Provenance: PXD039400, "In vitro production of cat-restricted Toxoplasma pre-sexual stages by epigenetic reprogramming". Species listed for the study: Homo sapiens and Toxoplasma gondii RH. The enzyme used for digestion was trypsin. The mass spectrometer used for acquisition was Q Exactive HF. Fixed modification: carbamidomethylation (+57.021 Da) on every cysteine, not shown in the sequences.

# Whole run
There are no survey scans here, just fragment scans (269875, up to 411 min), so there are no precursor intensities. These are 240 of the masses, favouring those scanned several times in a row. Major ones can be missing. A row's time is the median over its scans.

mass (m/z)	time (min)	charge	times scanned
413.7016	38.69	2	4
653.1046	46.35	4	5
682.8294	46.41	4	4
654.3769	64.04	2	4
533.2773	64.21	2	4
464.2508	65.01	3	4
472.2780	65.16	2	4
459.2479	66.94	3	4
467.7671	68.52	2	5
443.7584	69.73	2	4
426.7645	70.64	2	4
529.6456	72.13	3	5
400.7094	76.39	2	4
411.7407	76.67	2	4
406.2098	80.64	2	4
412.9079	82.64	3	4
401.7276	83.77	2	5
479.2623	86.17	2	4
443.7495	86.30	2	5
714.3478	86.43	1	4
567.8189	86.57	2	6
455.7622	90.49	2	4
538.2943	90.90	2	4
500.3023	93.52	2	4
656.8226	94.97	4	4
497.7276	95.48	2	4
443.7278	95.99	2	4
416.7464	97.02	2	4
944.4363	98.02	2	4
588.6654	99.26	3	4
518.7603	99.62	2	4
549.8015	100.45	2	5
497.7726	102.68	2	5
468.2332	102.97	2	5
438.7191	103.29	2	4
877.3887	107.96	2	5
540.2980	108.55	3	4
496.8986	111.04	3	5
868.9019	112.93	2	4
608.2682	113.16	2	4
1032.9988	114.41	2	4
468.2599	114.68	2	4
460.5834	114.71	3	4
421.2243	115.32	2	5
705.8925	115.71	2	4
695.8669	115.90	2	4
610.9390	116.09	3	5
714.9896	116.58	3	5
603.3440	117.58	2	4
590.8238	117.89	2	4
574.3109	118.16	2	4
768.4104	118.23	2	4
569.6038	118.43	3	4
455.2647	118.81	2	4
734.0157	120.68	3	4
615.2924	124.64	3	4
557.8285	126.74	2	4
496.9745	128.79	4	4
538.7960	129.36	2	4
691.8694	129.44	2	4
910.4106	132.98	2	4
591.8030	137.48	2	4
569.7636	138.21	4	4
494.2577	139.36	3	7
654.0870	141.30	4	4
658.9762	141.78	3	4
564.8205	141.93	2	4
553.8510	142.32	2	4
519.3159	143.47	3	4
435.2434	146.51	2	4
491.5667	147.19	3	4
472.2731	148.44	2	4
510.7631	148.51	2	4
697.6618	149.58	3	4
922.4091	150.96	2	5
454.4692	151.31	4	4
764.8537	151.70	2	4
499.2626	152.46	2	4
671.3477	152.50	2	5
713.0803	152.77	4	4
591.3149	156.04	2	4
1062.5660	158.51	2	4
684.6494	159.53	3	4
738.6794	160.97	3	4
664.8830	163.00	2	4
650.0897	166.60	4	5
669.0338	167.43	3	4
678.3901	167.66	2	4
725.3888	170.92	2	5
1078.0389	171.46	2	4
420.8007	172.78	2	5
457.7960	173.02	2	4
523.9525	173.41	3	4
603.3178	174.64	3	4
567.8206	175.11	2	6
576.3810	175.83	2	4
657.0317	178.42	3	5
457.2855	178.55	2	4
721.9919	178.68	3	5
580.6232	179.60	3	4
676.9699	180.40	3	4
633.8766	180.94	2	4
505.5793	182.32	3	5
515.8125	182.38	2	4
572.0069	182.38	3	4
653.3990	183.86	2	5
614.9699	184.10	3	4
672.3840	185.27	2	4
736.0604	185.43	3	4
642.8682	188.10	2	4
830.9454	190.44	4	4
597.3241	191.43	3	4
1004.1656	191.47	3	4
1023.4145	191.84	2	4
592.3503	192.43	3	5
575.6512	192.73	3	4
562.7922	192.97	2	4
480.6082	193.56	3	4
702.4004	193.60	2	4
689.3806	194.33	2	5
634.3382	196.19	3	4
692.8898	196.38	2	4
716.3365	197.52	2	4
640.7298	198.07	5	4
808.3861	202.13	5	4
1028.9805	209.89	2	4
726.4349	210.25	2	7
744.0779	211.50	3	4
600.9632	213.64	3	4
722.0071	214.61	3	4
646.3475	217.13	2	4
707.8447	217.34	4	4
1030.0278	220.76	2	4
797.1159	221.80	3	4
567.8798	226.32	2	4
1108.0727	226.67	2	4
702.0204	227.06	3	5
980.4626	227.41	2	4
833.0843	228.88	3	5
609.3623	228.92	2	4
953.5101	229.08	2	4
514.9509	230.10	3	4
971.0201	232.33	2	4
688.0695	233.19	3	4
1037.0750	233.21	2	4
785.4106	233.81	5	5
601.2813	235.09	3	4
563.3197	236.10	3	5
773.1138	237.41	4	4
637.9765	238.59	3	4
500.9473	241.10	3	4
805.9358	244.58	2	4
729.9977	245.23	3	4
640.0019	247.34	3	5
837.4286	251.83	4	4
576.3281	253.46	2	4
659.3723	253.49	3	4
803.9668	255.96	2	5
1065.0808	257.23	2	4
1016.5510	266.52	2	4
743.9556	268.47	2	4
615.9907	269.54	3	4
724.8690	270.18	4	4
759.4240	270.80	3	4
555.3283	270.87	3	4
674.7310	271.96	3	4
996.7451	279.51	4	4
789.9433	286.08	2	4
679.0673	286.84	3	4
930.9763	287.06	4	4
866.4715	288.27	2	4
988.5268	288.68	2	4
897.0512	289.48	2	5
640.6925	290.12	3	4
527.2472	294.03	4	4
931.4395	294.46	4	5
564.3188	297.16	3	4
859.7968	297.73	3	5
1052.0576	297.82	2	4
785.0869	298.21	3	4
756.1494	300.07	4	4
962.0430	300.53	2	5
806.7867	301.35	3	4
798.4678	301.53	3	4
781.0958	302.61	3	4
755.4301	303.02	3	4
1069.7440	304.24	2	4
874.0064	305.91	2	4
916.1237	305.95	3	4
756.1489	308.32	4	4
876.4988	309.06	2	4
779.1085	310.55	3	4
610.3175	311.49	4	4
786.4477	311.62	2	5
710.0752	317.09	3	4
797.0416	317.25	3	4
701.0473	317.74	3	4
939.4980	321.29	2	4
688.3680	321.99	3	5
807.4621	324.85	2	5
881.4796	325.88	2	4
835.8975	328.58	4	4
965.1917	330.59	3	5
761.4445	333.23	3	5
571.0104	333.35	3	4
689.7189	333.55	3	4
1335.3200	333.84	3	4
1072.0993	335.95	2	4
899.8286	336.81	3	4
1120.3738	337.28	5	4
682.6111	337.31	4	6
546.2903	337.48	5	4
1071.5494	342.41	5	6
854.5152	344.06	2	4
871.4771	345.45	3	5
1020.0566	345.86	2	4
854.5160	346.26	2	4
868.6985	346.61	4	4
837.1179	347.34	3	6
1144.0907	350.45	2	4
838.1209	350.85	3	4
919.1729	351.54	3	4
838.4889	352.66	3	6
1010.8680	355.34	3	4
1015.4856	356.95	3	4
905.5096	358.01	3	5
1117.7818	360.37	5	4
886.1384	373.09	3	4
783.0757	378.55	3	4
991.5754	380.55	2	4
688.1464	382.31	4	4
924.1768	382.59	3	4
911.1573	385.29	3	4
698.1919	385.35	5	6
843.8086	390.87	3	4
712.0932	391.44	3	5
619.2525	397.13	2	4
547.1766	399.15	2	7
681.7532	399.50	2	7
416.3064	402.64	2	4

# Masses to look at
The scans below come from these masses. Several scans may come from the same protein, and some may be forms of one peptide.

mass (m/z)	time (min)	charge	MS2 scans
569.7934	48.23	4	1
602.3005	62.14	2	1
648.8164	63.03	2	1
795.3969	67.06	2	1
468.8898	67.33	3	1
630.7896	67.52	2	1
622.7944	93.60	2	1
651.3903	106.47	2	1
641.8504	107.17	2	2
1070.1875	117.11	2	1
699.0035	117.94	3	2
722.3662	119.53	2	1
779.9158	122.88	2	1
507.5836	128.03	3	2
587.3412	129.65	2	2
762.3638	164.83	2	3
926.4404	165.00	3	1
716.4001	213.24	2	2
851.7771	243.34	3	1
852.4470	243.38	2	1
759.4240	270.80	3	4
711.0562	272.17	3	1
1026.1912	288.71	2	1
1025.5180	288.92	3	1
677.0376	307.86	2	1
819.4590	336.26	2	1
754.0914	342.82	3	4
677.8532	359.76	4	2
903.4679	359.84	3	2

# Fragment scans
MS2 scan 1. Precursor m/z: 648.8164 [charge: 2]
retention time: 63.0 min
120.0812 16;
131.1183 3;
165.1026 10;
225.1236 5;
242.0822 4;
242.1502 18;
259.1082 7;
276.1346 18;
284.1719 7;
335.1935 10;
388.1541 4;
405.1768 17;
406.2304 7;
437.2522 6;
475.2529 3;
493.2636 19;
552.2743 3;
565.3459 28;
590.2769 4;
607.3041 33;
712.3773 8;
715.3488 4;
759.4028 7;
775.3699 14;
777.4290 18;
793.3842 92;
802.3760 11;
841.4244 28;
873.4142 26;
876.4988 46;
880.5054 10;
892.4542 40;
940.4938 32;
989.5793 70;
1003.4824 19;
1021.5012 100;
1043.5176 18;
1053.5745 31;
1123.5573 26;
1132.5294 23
Fragment matches: {"y3": 335.1935, "y4": 406.2304, "y5": 493.2636, "y6": 607.3041, "y7": 793.3842, "y8": 892.4542, "y9": 1021.5012, "b2": 276.1346, "b3": 405.1768, "y5-H2O": 475.2529, "y6-NH3": 590.2769, "y7-H2O": 775.3699, "y9-H2O": 1003.4824, "y10-NH3": 1132.5294, "b2-NH3": 259.1082, "b3-NH3": 388.1541, "immonium F": 120.0812}
Call: FQEVWNSASTK
Match probability: 0.99
Could also be: nothing close
Protein: Microneme protein 21 (TGRH88_042550, A0A7J6K0L7, Toxoplasma gondii)
Probable second peptide in the scan: LQIVEM[+15.9949]PLAHK [z=2] - b2 242.1502, y2 284.1719, y5 565.3459, y6 712.3773, y7 841.4244, y8 940.4938, y9 1053.5745

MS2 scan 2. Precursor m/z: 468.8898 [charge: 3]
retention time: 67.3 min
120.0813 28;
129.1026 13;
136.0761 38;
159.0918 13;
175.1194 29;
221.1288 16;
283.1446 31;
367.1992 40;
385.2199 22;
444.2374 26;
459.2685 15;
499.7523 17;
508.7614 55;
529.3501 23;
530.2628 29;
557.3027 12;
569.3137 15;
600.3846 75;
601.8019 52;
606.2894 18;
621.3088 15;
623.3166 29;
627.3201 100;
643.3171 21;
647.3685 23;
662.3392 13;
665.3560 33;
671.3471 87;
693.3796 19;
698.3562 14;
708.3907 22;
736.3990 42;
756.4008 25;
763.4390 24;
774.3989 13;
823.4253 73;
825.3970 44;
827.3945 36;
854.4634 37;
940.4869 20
Fragment matches: {"y1": 175.1194, "y7++": 444.2374, "y8++": 508.7614, "y9++": 601.8019, "y5-NH3": 643.3171, "y6-NH3": 756.4008, "y8-H2O++": 499.7523, "immonium W": 159.0918}
Call: DSWENLDRVDR
Match probability: 0.90
Could also be: nothing close
Protein: Microneme protein 21 (TGRH88_042550, A0A7J6K0L7, Toxoplasma gondii)

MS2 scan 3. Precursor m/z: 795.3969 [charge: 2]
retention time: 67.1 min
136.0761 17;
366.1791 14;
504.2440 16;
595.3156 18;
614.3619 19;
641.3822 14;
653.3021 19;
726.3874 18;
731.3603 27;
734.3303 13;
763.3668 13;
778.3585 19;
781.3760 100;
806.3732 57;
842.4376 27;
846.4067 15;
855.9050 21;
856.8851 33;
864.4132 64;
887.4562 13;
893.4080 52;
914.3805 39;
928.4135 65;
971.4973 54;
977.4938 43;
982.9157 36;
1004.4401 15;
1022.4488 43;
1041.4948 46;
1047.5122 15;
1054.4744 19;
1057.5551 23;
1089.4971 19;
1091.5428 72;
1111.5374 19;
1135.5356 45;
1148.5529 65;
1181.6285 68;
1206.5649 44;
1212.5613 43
Fragment matches: {"y7": 806.3732, "y8": 893.4080, "y9": 1022.4488, "y10": 1135.5356, "y11": 1206.5649, "y9-H2O": 1004.4401}
Call: AVAAAALESPSSDLCK
Match probability: 0.90
Could also be: nothing close
Protein: Conserved oligomeric Golgi complex subunit 7 (TGVEG_242030, A0A125YRU6, Toxoplasma gondii)
Probable second peptide in the scan: DTYGNLM[+15.9949]GEEFTAK [z=2] - y7 781.3760, y8 928.4135, y9 1041.4948, y11 1212.5613

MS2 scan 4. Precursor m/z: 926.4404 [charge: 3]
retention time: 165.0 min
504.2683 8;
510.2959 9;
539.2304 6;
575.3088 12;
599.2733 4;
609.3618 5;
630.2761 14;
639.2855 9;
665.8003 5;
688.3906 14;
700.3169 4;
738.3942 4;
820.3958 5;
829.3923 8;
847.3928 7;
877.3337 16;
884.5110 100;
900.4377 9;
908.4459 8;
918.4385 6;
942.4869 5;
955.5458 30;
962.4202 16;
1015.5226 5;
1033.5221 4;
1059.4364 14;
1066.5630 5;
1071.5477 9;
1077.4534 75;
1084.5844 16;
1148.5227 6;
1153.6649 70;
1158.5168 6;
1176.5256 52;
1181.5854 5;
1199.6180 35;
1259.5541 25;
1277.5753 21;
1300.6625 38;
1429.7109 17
Fragment matches: {"y4": 504.2683, "y5": 575.3088, "y6": 688.3906, "y8": 884.5110, "y9": 955.5458, "y10": 1084.5844, "y11": 1199.6180, "y12": 1300.6625, "y13": 1429.7109, "y17++": 908.4459, "b6": 599.2733, "b7": 700.3169, "b8": 847.3928, "b9": 962.4202, "b10": 1077.4534, "b10++": 539.2304, "b11": 1176.5256, "b12": 1277.5753, "b12++": 639.2855, "y10-H2O": 1066.5630, "b8-H2O": 829.3923, "b10-H2O": 1059.4364, "b11-H2O": 1158.5168, "b12-H2O": 1259.5541, "b12-H2O++": 630.2761, "b13-H2O++": 665.8003, "a11": 1148.5227, "internal-PVLAE": 510.2959, "internal-PVLAEV": 609.3618}
Call: SISSHSTFDDVTAETDEAPVLAEVEK
Match probability: 0.99
Could also be: nothing close
Protein: Microneme protein 21 (TGRH88_042550, A0A7J6K0L7, Toxoplasma gondii)

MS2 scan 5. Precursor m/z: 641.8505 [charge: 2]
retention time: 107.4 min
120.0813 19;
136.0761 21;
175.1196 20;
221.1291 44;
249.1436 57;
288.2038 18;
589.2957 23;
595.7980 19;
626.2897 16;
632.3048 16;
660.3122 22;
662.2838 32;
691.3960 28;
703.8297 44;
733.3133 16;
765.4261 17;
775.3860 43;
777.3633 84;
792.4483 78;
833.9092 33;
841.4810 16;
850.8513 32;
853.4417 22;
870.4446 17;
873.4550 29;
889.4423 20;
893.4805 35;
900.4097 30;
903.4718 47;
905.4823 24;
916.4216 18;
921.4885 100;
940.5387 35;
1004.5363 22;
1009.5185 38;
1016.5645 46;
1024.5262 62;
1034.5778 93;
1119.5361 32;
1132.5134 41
Fragment matches: {"y7": 691.3960, "y8": 792.4483, "y9": 921.4885, "y10": 1034.5778, "y9-H2O": 903.4718, "y10-H2O": 1016.5645, "a2": 221.1291, "immonium F": 120.0813}
Call: TFLETGSSSLIK
Match probability: 0.90
Could also be: nothing close
Protein: Uncharacterized protein (TGRH88_042170, A0A7J6K115, Toxoplasma gondii)

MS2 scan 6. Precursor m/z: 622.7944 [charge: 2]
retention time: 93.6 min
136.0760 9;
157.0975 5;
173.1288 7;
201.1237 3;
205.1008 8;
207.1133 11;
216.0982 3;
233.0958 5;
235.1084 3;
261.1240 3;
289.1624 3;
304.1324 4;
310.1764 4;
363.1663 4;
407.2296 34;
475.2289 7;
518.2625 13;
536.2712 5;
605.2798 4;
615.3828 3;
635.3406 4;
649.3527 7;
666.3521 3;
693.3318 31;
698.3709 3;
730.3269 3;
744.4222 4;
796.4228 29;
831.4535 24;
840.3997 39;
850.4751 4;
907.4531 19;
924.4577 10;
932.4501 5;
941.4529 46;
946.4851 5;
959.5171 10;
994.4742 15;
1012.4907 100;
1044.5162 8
Fragment matches: {"y2": 289.1624, "y4": 475.2289, "y6": 693.3318, "y7": 840.3997, "y8": 941.4529, "y9": 1012.4907, "b2": 233.0958, "b3": 304.1324, "y9-H2O": 994.4742, "b6-H2O": 605.2798, "a2": 205.1008}
Call: TMATFAFGENR
Match probability: 0.99
Could also be: nothing close
Protein: Microneme protein 21 (TGRH88_042550, A0A7J6K0L7, Toxoplasma gondii)

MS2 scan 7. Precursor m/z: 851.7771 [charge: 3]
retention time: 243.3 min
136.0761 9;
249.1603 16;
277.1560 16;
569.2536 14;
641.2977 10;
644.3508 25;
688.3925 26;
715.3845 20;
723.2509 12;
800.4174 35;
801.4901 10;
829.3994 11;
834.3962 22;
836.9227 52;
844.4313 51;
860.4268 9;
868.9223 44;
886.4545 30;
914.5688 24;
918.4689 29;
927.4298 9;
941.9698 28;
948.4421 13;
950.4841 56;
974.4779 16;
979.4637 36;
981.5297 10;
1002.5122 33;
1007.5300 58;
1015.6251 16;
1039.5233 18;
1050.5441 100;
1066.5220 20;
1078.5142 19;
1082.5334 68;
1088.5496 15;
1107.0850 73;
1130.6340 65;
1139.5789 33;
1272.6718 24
Fragment matches: {"y9": 1066.5220, "y15++": 868.9223, "y16++": 918.4689, "y19++": 1082.5334, "b2": 277.1560, "y9-CH4SO": 1002.5122, "y15-CH4SO++": 836.9227, "y19-CH4SO++": 1050.5441, "a2": 249.1603, "immonium Y": 136.0761}
Call: YLISLQVSQQVIDFSM[+15.9949]ERPAGR
Match probability: 0.60
Could also be: nothing close
Protein: Uncharacterized protein (TGRH88_042170, A0A7J6K115, Toxoplasma gondii), if the peptide is right

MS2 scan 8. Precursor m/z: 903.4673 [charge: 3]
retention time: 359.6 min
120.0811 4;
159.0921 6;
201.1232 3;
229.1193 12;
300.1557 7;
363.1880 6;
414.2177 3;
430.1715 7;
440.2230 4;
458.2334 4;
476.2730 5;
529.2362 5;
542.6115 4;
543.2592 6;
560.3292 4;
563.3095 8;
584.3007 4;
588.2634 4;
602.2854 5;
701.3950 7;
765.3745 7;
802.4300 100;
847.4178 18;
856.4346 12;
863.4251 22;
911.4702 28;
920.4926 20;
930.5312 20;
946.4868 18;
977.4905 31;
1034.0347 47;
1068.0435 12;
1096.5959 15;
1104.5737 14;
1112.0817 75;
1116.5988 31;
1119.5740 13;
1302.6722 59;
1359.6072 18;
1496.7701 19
Fragment matches: {"y3": 363.1880, "y4": 476.2730, "y5": 563.3095, "y8": 802.4300, "y9": 930.5312, "y10": 1116.5988, "y11": 1302.6722, "y13": 1496.7701, "y17++": 977.4905, "y18++": 1034.0347, "y20++": 1112.0817, "b2": 229.1193, "b3": 300.1557, "b5": 543.2592, "y16-NH3++": 911.4702, "a2": 201.1232, "internal-DAWG": 430.1715, "immonium W": 159.0921}
Call: IDAWGVIDQTIGHWWKPAASLSEK
Match probability: 0.99
Could also be: nothing close
Protein: Microneme protein 21 (TGRH88_042550, A0A7J6K0L7, Toxoplasma gondii)

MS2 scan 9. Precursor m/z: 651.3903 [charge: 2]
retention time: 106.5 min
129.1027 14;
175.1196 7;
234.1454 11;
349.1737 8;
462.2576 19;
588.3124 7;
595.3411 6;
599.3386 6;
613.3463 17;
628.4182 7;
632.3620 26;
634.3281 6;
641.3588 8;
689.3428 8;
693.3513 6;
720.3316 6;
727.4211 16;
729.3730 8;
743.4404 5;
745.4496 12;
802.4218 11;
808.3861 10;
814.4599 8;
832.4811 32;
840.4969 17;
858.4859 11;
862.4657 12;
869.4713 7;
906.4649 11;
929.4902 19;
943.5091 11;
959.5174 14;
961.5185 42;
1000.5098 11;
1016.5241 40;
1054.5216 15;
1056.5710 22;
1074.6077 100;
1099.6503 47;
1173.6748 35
Fragment matches: {"y2": 234.1454, "y3": 349.1737, "y4": 462.2576, "y6": 632.3620, "y7": 745.4496, "y8": 832.4811, "y9": 961.5185, "y10": 1074.6077, "y11": 1173.6748, "y1-H2O": 129.1027, "y8-H2O": 814.4599, "y9-H2O": 943.5091}
Call: KVLESLGILDSK
Match probability: 0.99
Could also be: nothing close
Protein: Microneme protein 21 (TGRH88_042550, A0A7J6K0L7, Toxoplasma gondii)

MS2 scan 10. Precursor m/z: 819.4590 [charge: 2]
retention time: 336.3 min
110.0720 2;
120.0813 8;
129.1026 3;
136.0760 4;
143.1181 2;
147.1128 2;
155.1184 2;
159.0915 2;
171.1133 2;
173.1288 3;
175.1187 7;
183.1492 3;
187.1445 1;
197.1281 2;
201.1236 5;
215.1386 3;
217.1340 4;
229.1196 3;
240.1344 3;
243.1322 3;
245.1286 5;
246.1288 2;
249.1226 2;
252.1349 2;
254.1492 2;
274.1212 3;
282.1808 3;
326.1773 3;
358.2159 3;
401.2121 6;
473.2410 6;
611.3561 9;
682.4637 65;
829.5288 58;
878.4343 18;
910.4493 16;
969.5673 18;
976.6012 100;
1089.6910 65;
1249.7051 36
Fragment matches: {"y1": 175.1187, "y6": 682.4637, "y7": 829.5288, "y8": 976.6012, "y9": 1089.6910, "y10": 1249.7051, "b2": 201.1236, "a2": 173.1288, "internal-FP-CO": 217.1340, "internal-FP": 245.1286, "internal-CL-CO": 246.1288, "internal-CL": 274.1212, "internal-PAL": 282.1808, "immonium F": 120.0813}
Call: ISSTCLFFPALLLR
Match probability: 0.99
Could also be: nothing close
Protein: Conserved oligomeric Golgi complex subunit 7 (TGVEG_242030, A0A125YRU6, Toxoplasma gondii)

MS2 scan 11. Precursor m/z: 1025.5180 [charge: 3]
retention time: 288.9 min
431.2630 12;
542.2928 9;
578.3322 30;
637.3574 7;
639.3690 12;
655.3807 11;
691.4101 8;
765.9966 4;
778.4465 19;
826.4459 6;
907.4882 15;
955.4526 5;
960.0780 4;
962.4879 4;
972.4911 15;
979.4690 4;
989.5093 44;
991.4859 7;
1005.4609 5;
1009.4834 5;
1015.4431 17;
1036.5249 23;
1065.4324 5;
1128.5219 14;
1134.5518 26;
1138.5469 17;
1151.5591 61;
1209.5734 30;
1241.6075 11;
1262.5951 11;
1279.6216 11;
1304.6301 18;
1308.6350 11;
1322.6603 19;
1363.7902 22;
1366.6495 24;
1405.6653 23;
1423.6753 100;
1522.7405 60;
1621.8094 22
Fragment matches: {"y4": 431.2630, "y5": 578.3322, "y6": 691.4101, "y7": 778.4465, "y8": 907.4882, "y9": 1036.5249, "y10": 1151.5591, "y11": 1279.6216, "y12": 1366.6495, "y13": 1423.6753, "y14": 1522.7405, "y15": 1621.8094, "b5": 542.2928, "b6": 655.3807, "b8": 826.4459, "b9": 989.5093, "y11-NH3": 1262.5951, "y13-H2O": 1405.6653, "b6-H2O": 637.3574, "b9-NH3": 972.4911, "b10-H2O": 1134.5518}
Call: ALTQQIGNYYSTLVVGSQDEESIFGNLK
Match probability: 0.99
Could also be: nothing close
Protein: Uncharacterized protein (TGRH88_042170, A0A7J6K115, Toxoplasma gondii)

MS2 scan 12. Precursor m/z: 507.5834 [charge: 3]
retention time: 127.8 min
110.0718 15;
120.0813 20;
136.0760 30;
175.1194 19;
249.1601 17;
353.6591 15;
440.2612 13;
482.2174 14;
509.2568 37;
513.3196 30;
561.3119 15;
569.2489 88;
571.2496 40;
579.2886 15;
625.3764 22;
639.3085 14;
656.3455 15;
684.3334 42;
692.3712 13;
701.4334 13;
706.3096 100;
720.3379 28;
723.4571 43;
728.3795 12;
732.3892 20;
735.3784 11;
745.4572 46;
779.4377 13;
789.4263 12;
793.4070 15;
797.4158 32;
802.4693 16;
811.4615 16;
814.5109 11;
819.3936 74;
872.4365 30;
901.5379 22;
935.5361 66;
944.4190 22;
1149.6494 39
Fragment matches: {"y1": 175.1194, "y3": 482.2174, "y4": 569.2489, "y5": 706.3096, "y5++": 353.6591, "y6": 819.3936, "y10-H2O++": 639.3085, "b5-H2O": 571.2496, "b6-H2O": 684.3334, "b7-H2O": 797.4158, "immonium H": 110.0718, "immonium F": 120.0813, "immonium Y": 136.0760}
Call: QPAYEILHSFCR
Match probability: 0.90
Could also be: nothing close
Protein: Uncharacterized protein (TGRH88_042170, A0A7J6K115, Toxoplasma gondii)

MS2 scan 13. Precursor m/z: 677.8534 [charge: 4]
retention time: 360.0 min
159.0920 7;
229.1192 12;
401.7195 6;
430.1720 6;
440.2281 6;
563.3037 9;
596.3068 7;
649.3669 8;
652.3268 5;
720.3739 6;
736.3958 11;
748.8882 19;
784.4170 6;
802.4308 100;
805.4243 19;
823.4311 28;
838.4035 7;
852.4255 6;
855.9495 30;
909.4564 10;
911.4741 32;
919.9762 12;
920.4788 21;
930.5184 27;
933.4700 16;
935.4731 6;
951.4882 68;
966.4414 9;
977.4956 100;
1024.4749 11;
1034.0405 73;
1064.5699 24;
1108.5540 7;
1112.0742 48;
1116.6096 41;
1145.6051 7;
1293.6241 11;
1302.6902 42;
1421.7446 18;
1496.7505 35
Same neutral mass as scan 8, at another charge and at about the same time. Recurring here: scan 8's y8, y9, y10, y11, y13, y17++, y18++ and y20++.
Fragment matches: {"y5": 563.3037, "y8": 802.4308, "y8++": 401.7195, "y9": 930.5184, "y10": 1116.6096, "y11": 1302.6902, "y12++": 720.3739, "y13": 1496.7505, "y13++": 748.8882, "y14++": 805.4243, "y15++": 855.9495, "y16++": 919.9762, "y17++": 977.4956, "y18++": 1034.0405, "y20++": 1112.0742, "b2": 229.1192, "y8-H2O": 784.4170, "y12-H2O": 1421.7446, "y16-NH3++": 911.4741, "b8-H2O": 852.4255, "b20-NH3++": 1108.5540, "internal-DAWG": 430.1720, "immonium W": 159.0920, "y16++ iso1": 920.4788}
Call: IDAWGVIDQTIGHWWKPAASLSEK
Match probability: 0.99
Could also be: nothing close
Protein: Microneme protein 21 (TGRH88_042550, A0A7J6K0L7, Toxoplasma gondii)

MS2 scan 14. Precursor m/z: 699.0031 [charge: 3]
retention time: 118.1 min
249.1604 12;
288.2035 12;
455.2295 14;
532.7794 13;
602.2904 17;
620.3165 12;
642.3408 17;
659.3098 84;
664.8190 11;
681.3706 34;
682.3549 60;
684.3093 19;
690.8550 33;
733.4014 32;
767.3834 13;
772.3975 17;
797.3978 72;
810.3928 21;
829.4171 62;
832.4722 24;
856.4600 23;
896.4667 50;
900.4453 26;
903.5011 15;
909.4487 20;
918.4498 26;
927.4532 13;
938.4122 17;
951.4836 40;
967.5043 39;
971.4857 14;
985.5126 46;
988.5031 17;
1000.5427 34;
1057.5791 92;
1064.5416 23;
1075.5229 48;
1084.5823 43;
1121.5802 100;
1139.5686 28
Fragment matches: {"y6": 602.2904, "y7": 659.3098, "y8": 772.3975, "y9": 829.4171, "y10": 900.4453, "y11": 971.4857, "y13": 1139.5686, "y13-H2O": 1121.5802, "b5-H2O": 620.3165, "b8-H2O": 938.4122}
Call: YFVVECASPAAAGIGGDSARP
Match probability: 0.90
Could also be: nothing close
Protein: Uncharacterized protein (TGRH88_042170, A0A7J6K115, Toxoplasma gondii)
Probable second peptide in the scan: YLGPAVLM[+15.9949]QAYR [z=2] - y5 684.3093, y6 797.3978, y7 896.4667, y8 967.5043

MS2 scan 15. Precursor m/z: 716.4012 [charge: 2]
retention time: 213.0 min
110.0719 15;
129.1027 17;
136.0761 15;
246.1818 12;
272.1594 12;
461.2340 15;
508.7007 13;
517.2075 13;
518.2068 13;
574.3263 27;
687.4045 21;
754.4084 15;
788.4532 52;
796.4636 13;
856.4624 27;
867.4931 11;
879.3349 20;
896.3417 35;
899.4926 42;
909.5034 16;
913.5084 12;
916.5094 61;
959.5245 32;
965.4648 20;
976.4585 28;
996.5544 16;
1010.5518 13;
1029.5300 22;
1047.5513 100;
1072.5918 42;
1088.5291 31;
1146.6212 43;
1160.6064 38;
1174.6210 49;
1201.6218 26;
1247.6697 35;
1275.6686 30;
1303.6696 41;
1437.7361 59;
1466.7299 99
Fragment matches: {"y4": 461.2340, "y5": 574.3263, "y6": 687.4045, "y7": 788.4532, "y8": 916.5094, "y9": 1047.5513, "y11": 1247.6697, "b3": 272.1594, "y1-H2O": 129.1027, "y8-NH3": 899.4926, "y9-H2O": 1029.5300}
Call: LASLMQTILQGEK
Match probability: 0.99
Could also be: nothing close
Protein: Uncharacterized protein (TGRH88_042170, A0A7J6K115, Toxoplasma gondii)

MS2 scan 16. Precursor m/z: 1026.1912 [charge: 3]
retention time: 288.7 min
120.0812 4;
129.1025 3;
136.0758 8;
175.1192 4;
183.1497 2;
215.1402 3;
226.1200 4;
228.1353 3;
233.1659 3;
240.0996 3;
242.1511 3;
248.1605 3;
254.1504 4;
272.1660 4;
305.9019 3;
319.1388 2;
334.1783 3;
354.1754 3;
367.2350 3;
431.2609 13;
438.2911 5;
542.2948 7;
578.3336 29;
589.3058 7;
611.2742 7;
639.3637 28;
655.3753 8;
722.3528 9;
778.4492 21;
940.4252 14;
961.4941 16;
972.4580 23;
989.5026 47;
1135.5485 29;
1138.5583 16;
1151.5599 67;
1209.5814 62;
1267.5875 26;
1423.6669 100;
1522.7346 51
Fragment matches: {"y4": 431.2609, "y5": 578.3336, "y7": 778.4492, "y10": 1151.5599, "y13": 1423.6669, "y14": 1522.7346, "b5": 542.2948, "b6": 655.3753, "b9": 989.5026, "y1-H2O": 129.1025, "b10-NH3": 1135.5485, "internal-LT": 215.1402, "internal-NL": 228.1353, "internal-QI": 242.1511, "internal-FGN": 319.1388, "immonium F": 120.0812, "immonium Y": 136.0758}
Call: ALTQQIGNYYSTLVVGSQDEESIFGNLK via the M+2 peak
Match probability: 0.90
Could also be: nothing close
Protein: Uncharacterized protein (TGRH88_042170, A0A7J6K115, Toxoplasma gondii)

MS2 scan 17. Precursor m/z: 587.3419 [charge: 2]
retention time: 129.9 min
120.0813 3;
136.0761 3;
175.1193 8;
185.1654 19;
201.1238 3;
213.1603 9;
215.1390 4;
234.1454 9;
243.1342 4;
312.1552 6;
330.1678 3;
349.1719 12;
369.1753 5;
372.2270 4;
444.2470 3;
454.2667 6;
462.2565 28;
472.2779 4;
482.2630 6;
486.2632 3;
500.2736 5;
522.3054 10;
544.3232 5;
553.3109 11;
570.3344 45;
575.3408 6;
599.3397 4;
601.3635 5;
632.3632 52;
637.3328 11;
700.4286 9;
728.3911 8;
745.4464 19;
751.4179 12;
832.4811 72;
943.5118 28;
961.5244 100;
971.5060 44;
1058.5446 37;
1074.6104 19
Compared with scan 9, the neutral mass is about 128.10 Da lighter. Recurring here: scan 9's y2, y3, y4, y6, y7, y8, y9 and y10.
Fragment matches: {"y2": 234.1454, "y3": 349.1719, "y4": 462.2565, "y5": 575.3408, "y6": 632.3632, "y7": 745.4464, "y8": 832.4811, "y9": 961.5244, "y10": 1074.6104, "b2": 213.1603, "b6": 599.3397, "y4-H2O": 444.2470, "y9-H2O": 943.5118, "a2": 185.1654, "internal-SL": 201.1238, "internal-LE-CO": 215.1390, "internal-LE": 243.1342, "internal-LES-H2O": 312.1552, "internal-LES": 330.1678}
Call: VLESLGILDSK
Match probability: 0.99
Could also be: nothing close
Protein: Microneme protein 21 (TGRH88_042550, A0A7J6K0L7, Toxoplasma gondii)

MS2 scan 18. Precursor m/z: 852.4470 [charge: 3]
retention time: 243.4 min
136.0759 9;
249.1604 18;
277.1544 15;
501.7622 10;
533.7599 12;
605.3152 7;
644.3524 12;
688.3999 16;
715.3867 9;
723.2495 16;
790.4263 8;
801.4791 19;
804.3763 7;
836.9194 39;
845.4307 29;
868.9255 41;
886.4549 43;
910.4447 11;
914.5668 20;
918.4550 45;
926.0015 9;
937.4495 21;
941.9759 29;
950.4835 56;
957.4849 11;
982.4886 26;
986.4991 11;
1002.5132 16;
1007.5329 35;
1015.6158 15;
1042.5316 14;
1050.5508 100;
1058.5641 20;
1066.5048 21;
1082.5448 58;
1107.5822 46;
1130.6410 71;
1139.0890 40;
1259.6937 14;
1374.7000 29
Fragment matches: {"y9": 1066.5048, "y9++": 533.7599, "y15++": 868.9255, "y16++": 918.4550, "y17++": 982.4886, "y19++": 1082.5448, "y20++": 1139.0890, "b2": 277.1544, "b11": 1259.6937, "y9-CH4SO": 1002.5132, "y9-CH4SO++": 501.7622, "y15-CH4SO++": 836.9194, "y16-CH4SO++": 886.4549, "y17-CH4SO++": 950.4835, "y19-CH4SO++": 1050.5508, "a2": 249.1604, "immonium Y": 136.0759}
Call: YLISLQVSQQVIDFSM[+15.9949]ERPAGR via the M+2 peak
Match probability: 0.90
Could also be: nothing close
Protein: Uncharacterized protein (TGRH88_042170, A0A7J6K115, Toxoplasma gondii)

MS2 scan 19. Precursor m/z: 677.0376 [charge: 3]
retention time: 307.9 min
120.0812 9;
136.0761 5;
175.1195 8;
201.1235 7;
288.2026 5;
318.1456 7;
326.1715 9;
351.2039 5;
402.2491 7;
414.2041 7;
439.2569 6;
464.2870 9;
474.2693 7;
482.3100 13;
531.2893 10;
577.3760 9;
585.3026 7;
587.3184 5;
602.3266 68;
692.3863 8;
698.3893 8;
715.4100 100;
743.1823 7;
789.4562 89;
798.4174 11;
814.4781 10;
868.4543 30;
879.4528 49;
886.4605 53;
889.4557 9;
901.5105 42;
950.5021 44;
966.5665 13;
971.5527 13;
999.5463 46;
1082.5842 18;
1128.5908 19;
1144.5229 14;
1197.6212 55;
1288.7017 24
Fragment matches: {"y1": 175.1195, "y3": 402.2491, "y4": 531.2893, "y5": 602.3266, "y6": 715.4100, "y7": 814.4781, "y8": 901.5105, "b6": 698.3893, "b8": 886.4605, "b9": 999.5463, "b10": 1128.5908, "y5-NH3": 585.3026, "b8-H2O": 868.4543, "b11-H2O": 1197.6212, "a9": 971.5527}
Call: LADRLESTLESVLAEVQR
Match probability: 0.99
Could also be: nothing close
Protein: Conserved oligomeric Golgi complex subunit 7 (TGVEG_242030, A0A125YRU6, Toxoplasma gondii)

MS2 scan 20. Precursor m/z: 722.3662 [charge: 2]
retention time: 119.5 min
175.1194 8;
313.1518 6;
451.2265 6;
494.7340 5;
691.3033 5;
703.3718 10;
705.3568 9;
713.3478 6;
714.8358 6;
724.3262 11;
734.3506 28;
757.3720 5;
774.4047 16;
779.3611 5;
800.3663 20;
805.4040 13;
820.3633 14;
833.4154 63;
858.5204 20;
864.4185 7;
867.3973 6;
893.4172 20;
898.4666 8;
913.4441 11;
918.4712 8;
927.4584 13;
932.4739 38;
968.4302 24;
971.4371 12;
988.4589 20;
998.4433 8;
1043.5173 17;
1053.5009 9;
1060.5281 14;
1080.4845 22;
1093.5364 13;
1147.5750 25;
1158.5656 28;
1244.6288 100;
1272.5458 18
Fragment matches: {"y1": 175.1194, "y6": 734.3506, "y7": 833.4154, "y8": 932.4739, "y9": 1060.5281, "y10": 1147.5750, "y11": 1244.6288, "y9-NH3": 1043.5173, "parent-H2O++": 713.3478, "internal-PSQ": 313.1518}
Call: QAPSQVVMELEGR
Match probability: 0.99
Could also be: nothing close
Protein: Conserved oligomeric Golgi complex subunit 7 (TGVEG_242030, A0A125YRU6, Toxoplasma gondii)

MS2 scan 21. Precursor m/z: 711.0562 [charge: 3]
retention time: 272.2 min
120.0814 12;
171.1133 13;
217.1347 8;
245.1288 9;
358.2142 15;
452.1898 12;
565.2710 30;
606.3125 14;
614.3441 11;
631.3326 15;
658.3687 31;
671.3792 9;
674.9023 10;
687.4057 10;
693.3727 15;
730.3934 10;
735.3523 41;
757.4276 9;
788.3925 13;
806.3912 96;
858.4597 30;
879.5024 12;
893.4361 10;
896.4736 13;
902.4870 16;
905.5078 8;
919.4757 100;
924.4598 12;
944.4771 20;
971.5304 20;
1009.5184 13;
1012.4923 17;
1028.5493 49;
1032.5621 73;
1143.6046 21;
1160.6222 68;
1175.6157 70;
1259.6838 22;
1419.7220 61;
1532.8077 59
Fragment matches: {"y5": 606.3125, "y6": 735.3523, "y7": 806.3912, "y8": 919.4757, "y9": 1032.5621, "y10": 1160.6222, "y11": 1259.6838, "y12": 1419.7220, "y13": 1532.8077, "b2": 171.1133, "b9": 971.5304, "y7-H2O": 788.3925, "y10-NH3": 1143.6046, "internal-PF-CO": 217.1347, "internal-PF": 245.1288, "internal-PFL": 358.2142, "internal-PFLLC": 631.3326, "internal-PFLLCV": 730.3934, "immonium F": 120.0814}
Call: VAAPFLLCVQILAEEDSKK
Match probability: 0.99
Could also be: nothing close
Protein: Uncharacterized protein (TGRH88_042170, A0A7J6K115, Toxoplasma gondii)

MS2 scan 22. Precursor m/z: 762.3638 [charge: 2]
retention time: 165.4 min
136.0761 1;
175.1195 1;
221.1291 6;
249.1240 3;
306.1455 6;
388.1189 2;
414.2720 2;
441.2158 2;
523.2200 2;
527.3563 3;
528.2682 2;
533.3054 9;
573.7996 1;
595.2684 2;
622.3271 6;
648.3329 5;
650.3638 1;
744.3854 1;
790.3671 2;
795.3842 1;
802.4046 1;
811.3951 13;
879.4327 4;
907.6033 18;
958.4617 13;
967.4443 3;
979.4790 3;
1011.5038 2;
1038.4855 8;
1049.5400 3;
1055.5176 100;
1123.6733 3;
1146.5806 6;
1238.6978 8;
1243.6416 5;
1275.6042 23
Fragment matches: {"y1": 175.1195, "y5": 533.3054, "y6": 648.3329, "y7": 811.3951, "y8": 958.4617, "y9": 1055.5176, "y9++": 528.2682, "y11": 1275.6042, "b2": 249.1240, "b3": 306.1455, "y9-NH3": 1038.4855, "a2": 221.1291, "internal-PFYD": 523.2200, "immonium Y": 136.0761}
Call: TFGYPFYDTSLGR
Match probability: 0.99
Could also be: nothing close
Protein: Microneme protein 21 (TGRH88_042550, A0A7J6K0L7, Toxoplasma gondii)

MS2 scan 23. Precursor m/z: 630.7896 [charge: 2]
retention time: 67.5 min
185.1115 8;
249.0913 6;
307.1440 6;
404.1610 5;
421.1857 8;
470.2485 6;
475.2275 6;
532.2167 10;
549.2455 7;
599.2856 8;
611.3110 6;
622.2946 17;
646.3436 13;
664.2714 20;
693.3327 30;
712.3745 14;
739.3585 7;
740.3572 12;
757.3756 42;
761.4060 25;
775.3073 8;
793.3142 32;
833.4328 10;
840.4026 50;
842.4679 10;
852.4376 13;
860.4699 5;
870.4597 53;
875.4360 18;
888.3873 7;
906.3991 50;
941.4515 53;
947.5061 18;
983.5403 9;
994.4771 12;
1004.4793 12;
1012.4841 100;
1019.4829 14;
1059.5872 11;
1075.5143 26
Relative to scan 6, this peptide measures about 15.99 Da heavier. Recurring here: scan 6's y4, y6, y7, y8 and y9. Shifted by that mass: scan 6's b2 to 249.0913.
Fragment matches: {"y4": 475.2275, "y5": 622.2946, "y6": 693.3327, "y7": 840.4026, "y8": 941.4515, "y9": 1012.4841, "b2": 249.0913, "y9-H2O": 994.4771}
Call: TM[+15.9949]ATFAFGENR
Match probability: 0.99
Could also be: nothing close
Protein: Microneme protein 21 (TGRH88_042550, A0A7J6K0L7, Toxoplasma gondii)
Probable second peptide in the scan: KLEEEQIILEDQNCK [z=3] - y2 307.1440, y3 421.1857, y4 549.2455, y5 664.2714, b6 757.3756, y6 793.3142, b7 870.4597, y7 906.3991, b8 983.5403, y8 1019.4829

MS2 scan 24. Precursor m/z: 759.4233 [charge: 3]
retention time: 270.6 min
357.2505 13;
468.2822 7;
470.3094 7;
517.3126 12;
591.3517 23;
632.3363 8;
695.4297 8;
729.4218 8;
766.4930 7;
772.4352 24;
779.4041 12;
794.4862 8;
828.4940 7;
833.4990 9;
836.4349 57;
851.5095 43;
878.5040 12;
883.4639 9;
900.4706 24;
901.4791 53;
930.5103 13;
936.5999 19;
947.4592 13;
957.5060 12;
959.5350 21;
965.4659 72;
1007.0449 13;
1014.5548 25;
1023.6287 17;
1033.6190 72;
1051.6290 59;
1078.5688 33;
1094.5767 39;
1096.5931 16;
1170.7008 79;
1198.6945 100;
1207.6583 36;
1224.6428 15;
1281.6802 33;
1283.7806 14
Fragment matches: {"y3": 357.2505, "y5": 632.3363, "y6": 779.4041, "y7": 836.4349, "y8": 965.4659, "y9": 1078.5688, "b4": 470.3094, "b6": 695.4297, "b7": 794.4862, "b8": 851.5095, "b10": 1051.6290, "b11": 1198.6945, "y4-NH3": 468.2822, "y7-CH4SO": 772.4352, "y8-CH4SO": 901.4791, "y8-H2O": 947.4592, "b8-H2O": 833.4990, "b10-H2O": 1033.6190, "b10-H2O++": 517.3126, "a7": 766.4930, "a10": 1023.6287, "a11": 1170.7008}
Call: SLLRPQVGLSFIEGFM[+15.9949]QPIK
Match probability: 0.99
Could also be: nothing close
Protein: Microneme protein 21 (TGRH88_042550, A0A7J6K0L7, Toxoplasma gondii)

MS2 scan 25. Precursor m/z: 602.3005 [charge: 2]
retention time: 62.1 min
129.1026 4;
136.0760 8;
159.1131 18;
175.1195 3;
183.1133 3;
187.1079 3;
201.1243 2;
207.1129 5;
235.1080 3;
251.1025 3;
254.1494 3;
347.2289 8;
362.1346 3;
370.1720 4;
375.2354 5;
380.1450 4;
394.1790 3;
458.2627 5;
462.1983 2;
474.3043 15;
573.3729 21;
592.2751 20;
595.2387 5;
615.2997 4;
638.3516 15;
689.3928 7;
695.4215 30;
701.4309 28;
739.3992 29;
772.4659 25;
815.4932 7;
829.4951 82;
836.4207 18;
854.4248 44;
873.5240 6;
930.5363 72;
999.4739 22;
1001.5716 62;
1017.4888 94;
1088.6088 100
Fragment matches: {"y3": 347.2289, "y5": 638.3516, "y6": 739.3992, "y7": 854.4248, "y8": 1017.4888, "b2": 187.1079, "y1-H2O": 129.1026, "y4-NH3": 458.2627, "y7-H2O": 836.4207, "y8-H2O": 999.4739, "a2": 159.1131, "internal-YDT-H2O": 362.1346, "internal-YDT": 380.1450, "immonium Y": 136.0760}
Call: SVYDTYQSLK
Match probability: 0.99
Could also be: nothing close
Protein: Microneme protein 21 (TGRH88_042550, A0A7J6K0L7, Toxoplasma gondii)
Probable second peptide in the scan: ISATGAQVVLSR [z=2] - y1 175.1195, b2 201.1243, y3 375.2354, y4 474.3043, y5 573.3729, y6 701.4309, y7 772.4659, y8 829.4951, y9 930.5363, y10 1001.5716, y11 1088.6088

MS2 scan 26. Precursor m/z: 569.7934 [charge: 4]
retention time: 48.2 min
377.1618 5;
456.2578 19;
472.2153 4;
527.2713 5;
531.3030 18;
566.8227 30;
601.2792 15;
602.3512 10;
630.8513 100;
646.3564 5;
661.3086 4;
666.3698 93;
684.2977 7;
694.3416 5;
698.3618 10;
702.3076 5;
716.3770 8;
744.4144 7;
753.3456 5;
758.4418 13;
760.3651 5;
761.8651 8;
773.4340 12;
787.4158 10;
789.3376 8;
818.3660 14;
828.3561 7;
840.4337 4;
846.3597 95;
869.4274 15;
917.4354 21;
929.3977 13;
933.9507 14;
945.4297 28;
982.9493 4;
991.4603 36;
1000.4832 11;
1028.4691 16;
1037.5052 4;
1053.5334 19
Fragment matches: {"y9++": 531.3030, "y10++": 566.8227, "y12++": 630.8513, "y13++": 666.3698, "y15++": 744.4144, "b4": 472.2153, "b6": 702.3076, "b7": 789.3376, "b8": 846.3597, "b9": 945.4297, "y6-NH3": 758.4418, "b6-H2O": 684.2977, "b8-H2O": 828.3561, "a8": 818.3660, "a9": 917.4354}
Call: RGEEETSGVAGAASQAPHRPLR
Match probability: 0.90
Could also be: nothing close
Protein: Conserved oligomeric Golgi complex subunit 7 (TGVEG_242030, A0A125YRU6, Toxoplasma gondii)

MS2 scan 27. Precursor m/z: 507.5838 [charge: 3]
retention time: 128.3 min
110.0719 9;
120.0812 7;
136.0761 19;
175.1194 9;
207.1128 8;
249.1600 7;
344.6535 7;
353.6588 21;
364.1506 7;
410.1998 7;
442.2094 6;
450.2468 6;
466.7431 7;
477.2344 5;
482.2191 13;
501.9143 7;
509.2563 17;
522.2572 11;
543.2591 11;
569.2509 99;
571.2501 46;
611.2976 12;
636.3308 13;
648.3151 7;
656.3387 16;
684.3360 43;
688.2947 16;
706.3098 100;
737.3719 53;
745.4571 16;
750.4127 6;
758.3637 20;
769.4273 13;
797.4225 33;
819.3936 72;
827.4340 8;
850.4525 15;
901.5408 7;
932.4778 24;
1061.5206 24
The same precursor as scan 12. Shared peaks include scan 12's y1, y3, y4, y5, y5++ and y6.
Fragment matches: {"y1": 175.1194, "y3": 482.2191, "y4": 569.2509, "y5": 706.3098, "y5++": 353.6588, "y6": 819.3936, "y6++": 410.1998, "y7": 932.4778, "y7++": 466.7431, "y8": 1061.5206, "y10++": 648.3151, "y5-H2O": 688.2947, "y5-H2O++": 344.6535, "y8-H2O++": 522.2572, "b4-H2O": 442.2094, "b5-H2O": 571.2501, "b6-H2O": 684.3360, "b7-H2O": 797.4225, "internal-AYE": 364.1506, "internal-AYEI": 477.2344, "immonium H": 110.0719, "immonium F": 120.0812, "immonium Y": 136.0761}
Call: QPAYEILHSFCR
Match probability: 0.99
Could also be: nothing close
Protein: Uncharacterized protein (TGRH88_042170, A0A7J6K115, Toxoplasma gondii)

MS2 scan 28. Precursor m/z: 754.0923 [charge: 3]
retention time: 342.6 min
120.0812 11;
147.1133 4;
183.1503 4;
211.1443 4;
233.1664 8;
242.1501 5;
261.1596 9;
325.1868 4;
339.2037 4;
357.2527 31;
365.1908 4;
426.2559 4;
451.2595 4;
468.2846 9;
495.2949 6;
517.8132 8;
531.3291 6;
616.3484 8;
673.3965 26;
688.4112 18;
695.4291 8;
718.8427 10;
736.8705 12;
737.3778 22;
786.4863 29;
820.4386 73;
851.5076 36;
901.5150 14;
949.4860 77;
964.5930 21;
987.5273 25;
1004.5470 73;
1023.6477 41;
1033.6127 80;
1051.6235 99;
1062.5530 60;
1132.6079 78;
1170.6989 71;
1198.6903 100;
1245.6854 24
Relative to scan 24, the neutral mass is about 15.99 Da lighter. Recurring here: that scan's b6, b8, b10, b11 and y3. Shifted by that mass: scan 24's y5 to 616.3484, y7 to 820.4386, y8 to 949.4860, y9 to 1062.5530.
Fragment matches: {"y1": 147.1133, "y3": 357.2527, "y5": 616.3484, "y7": 820.4386, "y8": 949.4860, "y9": 1062.5530, "b6": 695.4291, "b8": 851.5076, "b8++": 426.2559, "b9": 964.5930, "b10": 1051.6235, "b11": 1198.6903, "y4-NH3": 468.2846, "b6-H2O++": 339.2037, "b10-H2O": 1033.6127, "b10-NH3++": 517.8132, "a11": 1170.6989, "internal-PI-CO": 183.1503, "internal-PI": 211.1443, "internal-FI-CO": 233.1664, "internal-FI": 261.1596, "internal-PQV": 325.1868, "internal-PQVGL": 495.2949, "immonium F": 120.0812}
Call: SLLRPQVGLSFIEGFMQPIK
Match probability: 0.99
Could also be: nothing close
Protein: Microneme protein 21 (TGRH88_042550, A0A7J6K0L7, Toxoplasma gondii)

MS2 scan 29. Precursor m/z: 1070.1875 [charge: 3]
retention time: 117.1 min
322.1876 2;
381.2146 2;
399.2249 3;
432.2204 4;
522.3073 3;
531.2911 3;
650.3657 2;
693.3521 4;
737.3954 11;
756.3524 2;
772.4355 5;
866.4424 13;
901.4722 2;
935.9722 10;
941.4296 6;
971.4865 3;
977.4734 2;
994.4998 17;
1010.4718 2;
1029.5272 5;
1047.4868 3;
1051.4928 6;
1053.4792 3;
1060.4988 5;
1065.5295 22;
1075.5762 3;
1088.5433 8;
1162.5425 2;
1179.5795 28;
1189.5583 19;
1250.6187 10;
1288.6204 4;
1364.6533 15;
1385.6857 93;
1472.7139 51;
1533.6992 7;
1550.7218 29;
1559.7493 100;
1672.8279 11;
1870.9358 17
Fragment matches: {"y2": 322.1876, "y4": 522.3073, "y5": 650.3657, "y6": 737.3954, "y7": 866.4424, "y8": 994.4998, "y9": 1065.5295, "y10": 1179.5795, "y11": 1250.6187, "y12": 1364.6533, "y14": 1550.7218, "y21++": 1060.4988, "b4": 399.2249, "b10": 1088.5433, "y8-NH3": 977.4734, "y10-NH3": 1162.5425, "y14-NH3": 1533.6992, "y21-H2O++": 1051.4928, "b4-H2O": 381.2146}
Call: ELVGVQYGNQPSGTGGIGENANAQESQTVFR via the M+1 peak
Match probability: 0.90
Could also be: nothing close
Protein: Uncharacterized protein (TGRH88_042170, A0A7J6K115, Toxoplasma gondii)

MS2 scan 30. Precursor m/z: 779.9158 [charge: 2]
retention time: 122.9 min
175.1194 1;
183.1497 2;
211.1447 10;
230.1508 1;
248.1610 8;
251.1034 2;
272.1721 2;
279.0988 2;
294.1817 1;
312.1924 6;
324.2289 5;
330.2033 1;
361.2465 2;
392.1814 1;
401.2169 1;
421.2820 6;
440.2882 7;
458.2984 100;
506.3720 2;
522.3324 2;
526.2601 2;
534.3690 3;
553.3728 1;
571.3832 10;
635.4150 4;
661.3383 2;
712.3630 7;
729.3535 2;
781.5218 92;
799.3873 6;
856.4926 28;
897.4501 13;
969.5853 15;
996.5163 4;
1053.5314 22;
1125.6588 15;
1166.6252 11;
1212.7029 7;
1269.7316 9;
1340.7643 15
Fragment matches: {"y1": 175.1194, "y8": 856.4926, "y9": 969.5853, "y11": 1125.6588, "y12": 1212.7029, "y13": 1269.7316, "y14": 1340.7643}
Call: AM[+15.9949]AGSGVLPAAVLETR
Match probability: 0.90
Could also be: nothing close
Protein: Uncharacterized protein (TGRH88_042170, A0A7J6K115, Toxoplasma gondii)

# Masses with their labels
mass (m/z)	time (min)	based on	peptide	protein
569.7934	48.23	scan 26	RGEEETSGVAGAASQAPHRPLR	Conserved oligomeric Golgi complex subunit 7 (A0A125YRU6)
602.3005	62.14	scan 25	SVYDTYQSLK	TGRH88_042550
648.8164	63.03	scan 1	FQEVWNSASTK	TGRH88_042550
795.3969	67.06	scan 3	AVAAAALESPSSDLCK	Conserved oligomeric Golgi complex subunit 7 (A0A125YRU6)
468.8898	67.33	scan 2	DSWENLDRVDR	TGRH88_042550
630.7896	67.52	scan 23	TM[+15.9949]ATFAFGENR	TGRH88_042550
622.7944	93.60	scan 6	TMATFAFGENR	TGRH88_042550
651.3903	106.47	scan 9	KVLESLGILDSK	TGRH88_042550
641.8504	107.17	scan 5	TFLETGSSSLIK	Uncharacterized protein (A0A7J6K115)
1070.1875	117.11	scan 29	ELVGVQYGNQPSGTGGIGENANAQESQTVFR via the M+1 peak	Uncharacterized protein (A0A7J6K115)
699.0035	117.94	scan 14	YFVVECASPAAAGIGGDSARP	Uncharacterized protein (A0A7J6K115)
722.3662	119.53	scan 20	QAPSQVVMELEGR	Conserved oligomeric Golgi complex subunit 7 (A0A125YRU6)
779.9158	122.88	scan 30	AM[+15.9949]AGSGVLPAAVLETR	Uncharacterized protein (A0A7J6K115)
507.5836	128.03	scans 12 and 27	QPAYEILHSFCR	Uncharacterized protein (A0A7J6K115)
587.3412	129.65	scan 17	VLESLGILDSK	TGRH88_042550
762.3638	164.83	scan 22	TFGYPFYDTSLGR	TGRH88_042550
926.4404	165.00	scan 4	SISSHSTFDDVTAETDEAPVLAEVEK	TGRH88_042550
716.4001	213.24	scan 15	LASLMQTILQGEK	Uncharacterized protein (A0A7J6K115)
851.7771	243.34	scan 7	YLISLQVSQQVIDFSM[+15.9949]ERPAGR (uncertain)	Uncharacterized protein (A0A7J6K115), if the peptide is right
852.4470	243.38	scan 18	YLISLQVSQQVIDFSM[+15.9949]ERPAGR via the M+2 peak	Uncharacterized protein (A0A7J6K115)
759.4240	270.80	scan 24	SLLRPQVGLSFIEGFM[+15.9949]QPIK	TGRH88_042550
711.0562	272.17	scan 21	VAAPFLLCVQILAEEDSKK	Uncharacterized protein (A0A7J6K115)
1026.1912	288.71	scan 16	ALTQQIGNYYSTLVVGSQDEESIFGNLK via the M+2 peak	Uncharacterized protein (A0A7J6K115)
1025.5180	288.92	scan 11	ALTQQIGNYYSTLVVGSQDEESIFGNLK	Uncharacterized protein (A0A7J6K115)
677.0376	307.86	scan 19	LADRLESTLESVLAEVQR	Conserved oligomeric Golgi complex subunit 7 (A0A125YRU6)
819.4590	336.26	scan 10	ISSTCLFFPALLLR	Conserved oligomeric Golgi complex subunit 7 (A0A125YRU6)
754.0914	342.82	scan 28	SLLRPQVGLSFIEGFMQPIK	TGRH88_042550
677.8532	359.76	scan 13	IDAWGVIDQTIGHWWKPAASLSEK	TGRH88_042550
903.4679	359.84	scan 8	IDAWGVIDQTIGHWWKPAASLSEK	TGRH88_042550

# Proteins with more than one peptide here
- Scans 1, 2, 4, 6, 8, 9, 13, 17, 22, 23, 24, 25 and 28: 10 peptides of Microneme protein 21 (TGRH88_042550, A0A7J6K0L7, Toxoplasma gondii). These scans cover residues 22-47, 61-72, 94-126, 203-226, 229-238, 249-259, 283-293 and 310-320 of its 347 residues.
- Scans 3, 10, 19, 20 and 26: 5 peptides of Conserved oligomeric Golgi complex subunit 7 (TGVEG_242030, A0A125YRU6, Toxoplasma gondii). These scans cover residues 86-103, 515-536, 624-637, 665-677 and 1181-1196 of its 1223 residues.
- Scans 5, 11, 12, 14, 15, 16, 18, 21, 27, 29 and 30: 9 peptides of Uncharacterized protein (TGRH88_042170, A0A7J6K115, Toxoplasma gondii). These scans cover residues 1191-1218, 1266-1284, 1314-1347, 1440-1511 and 1525-1545 of its 1545 residues. Scan 7 may belong here too.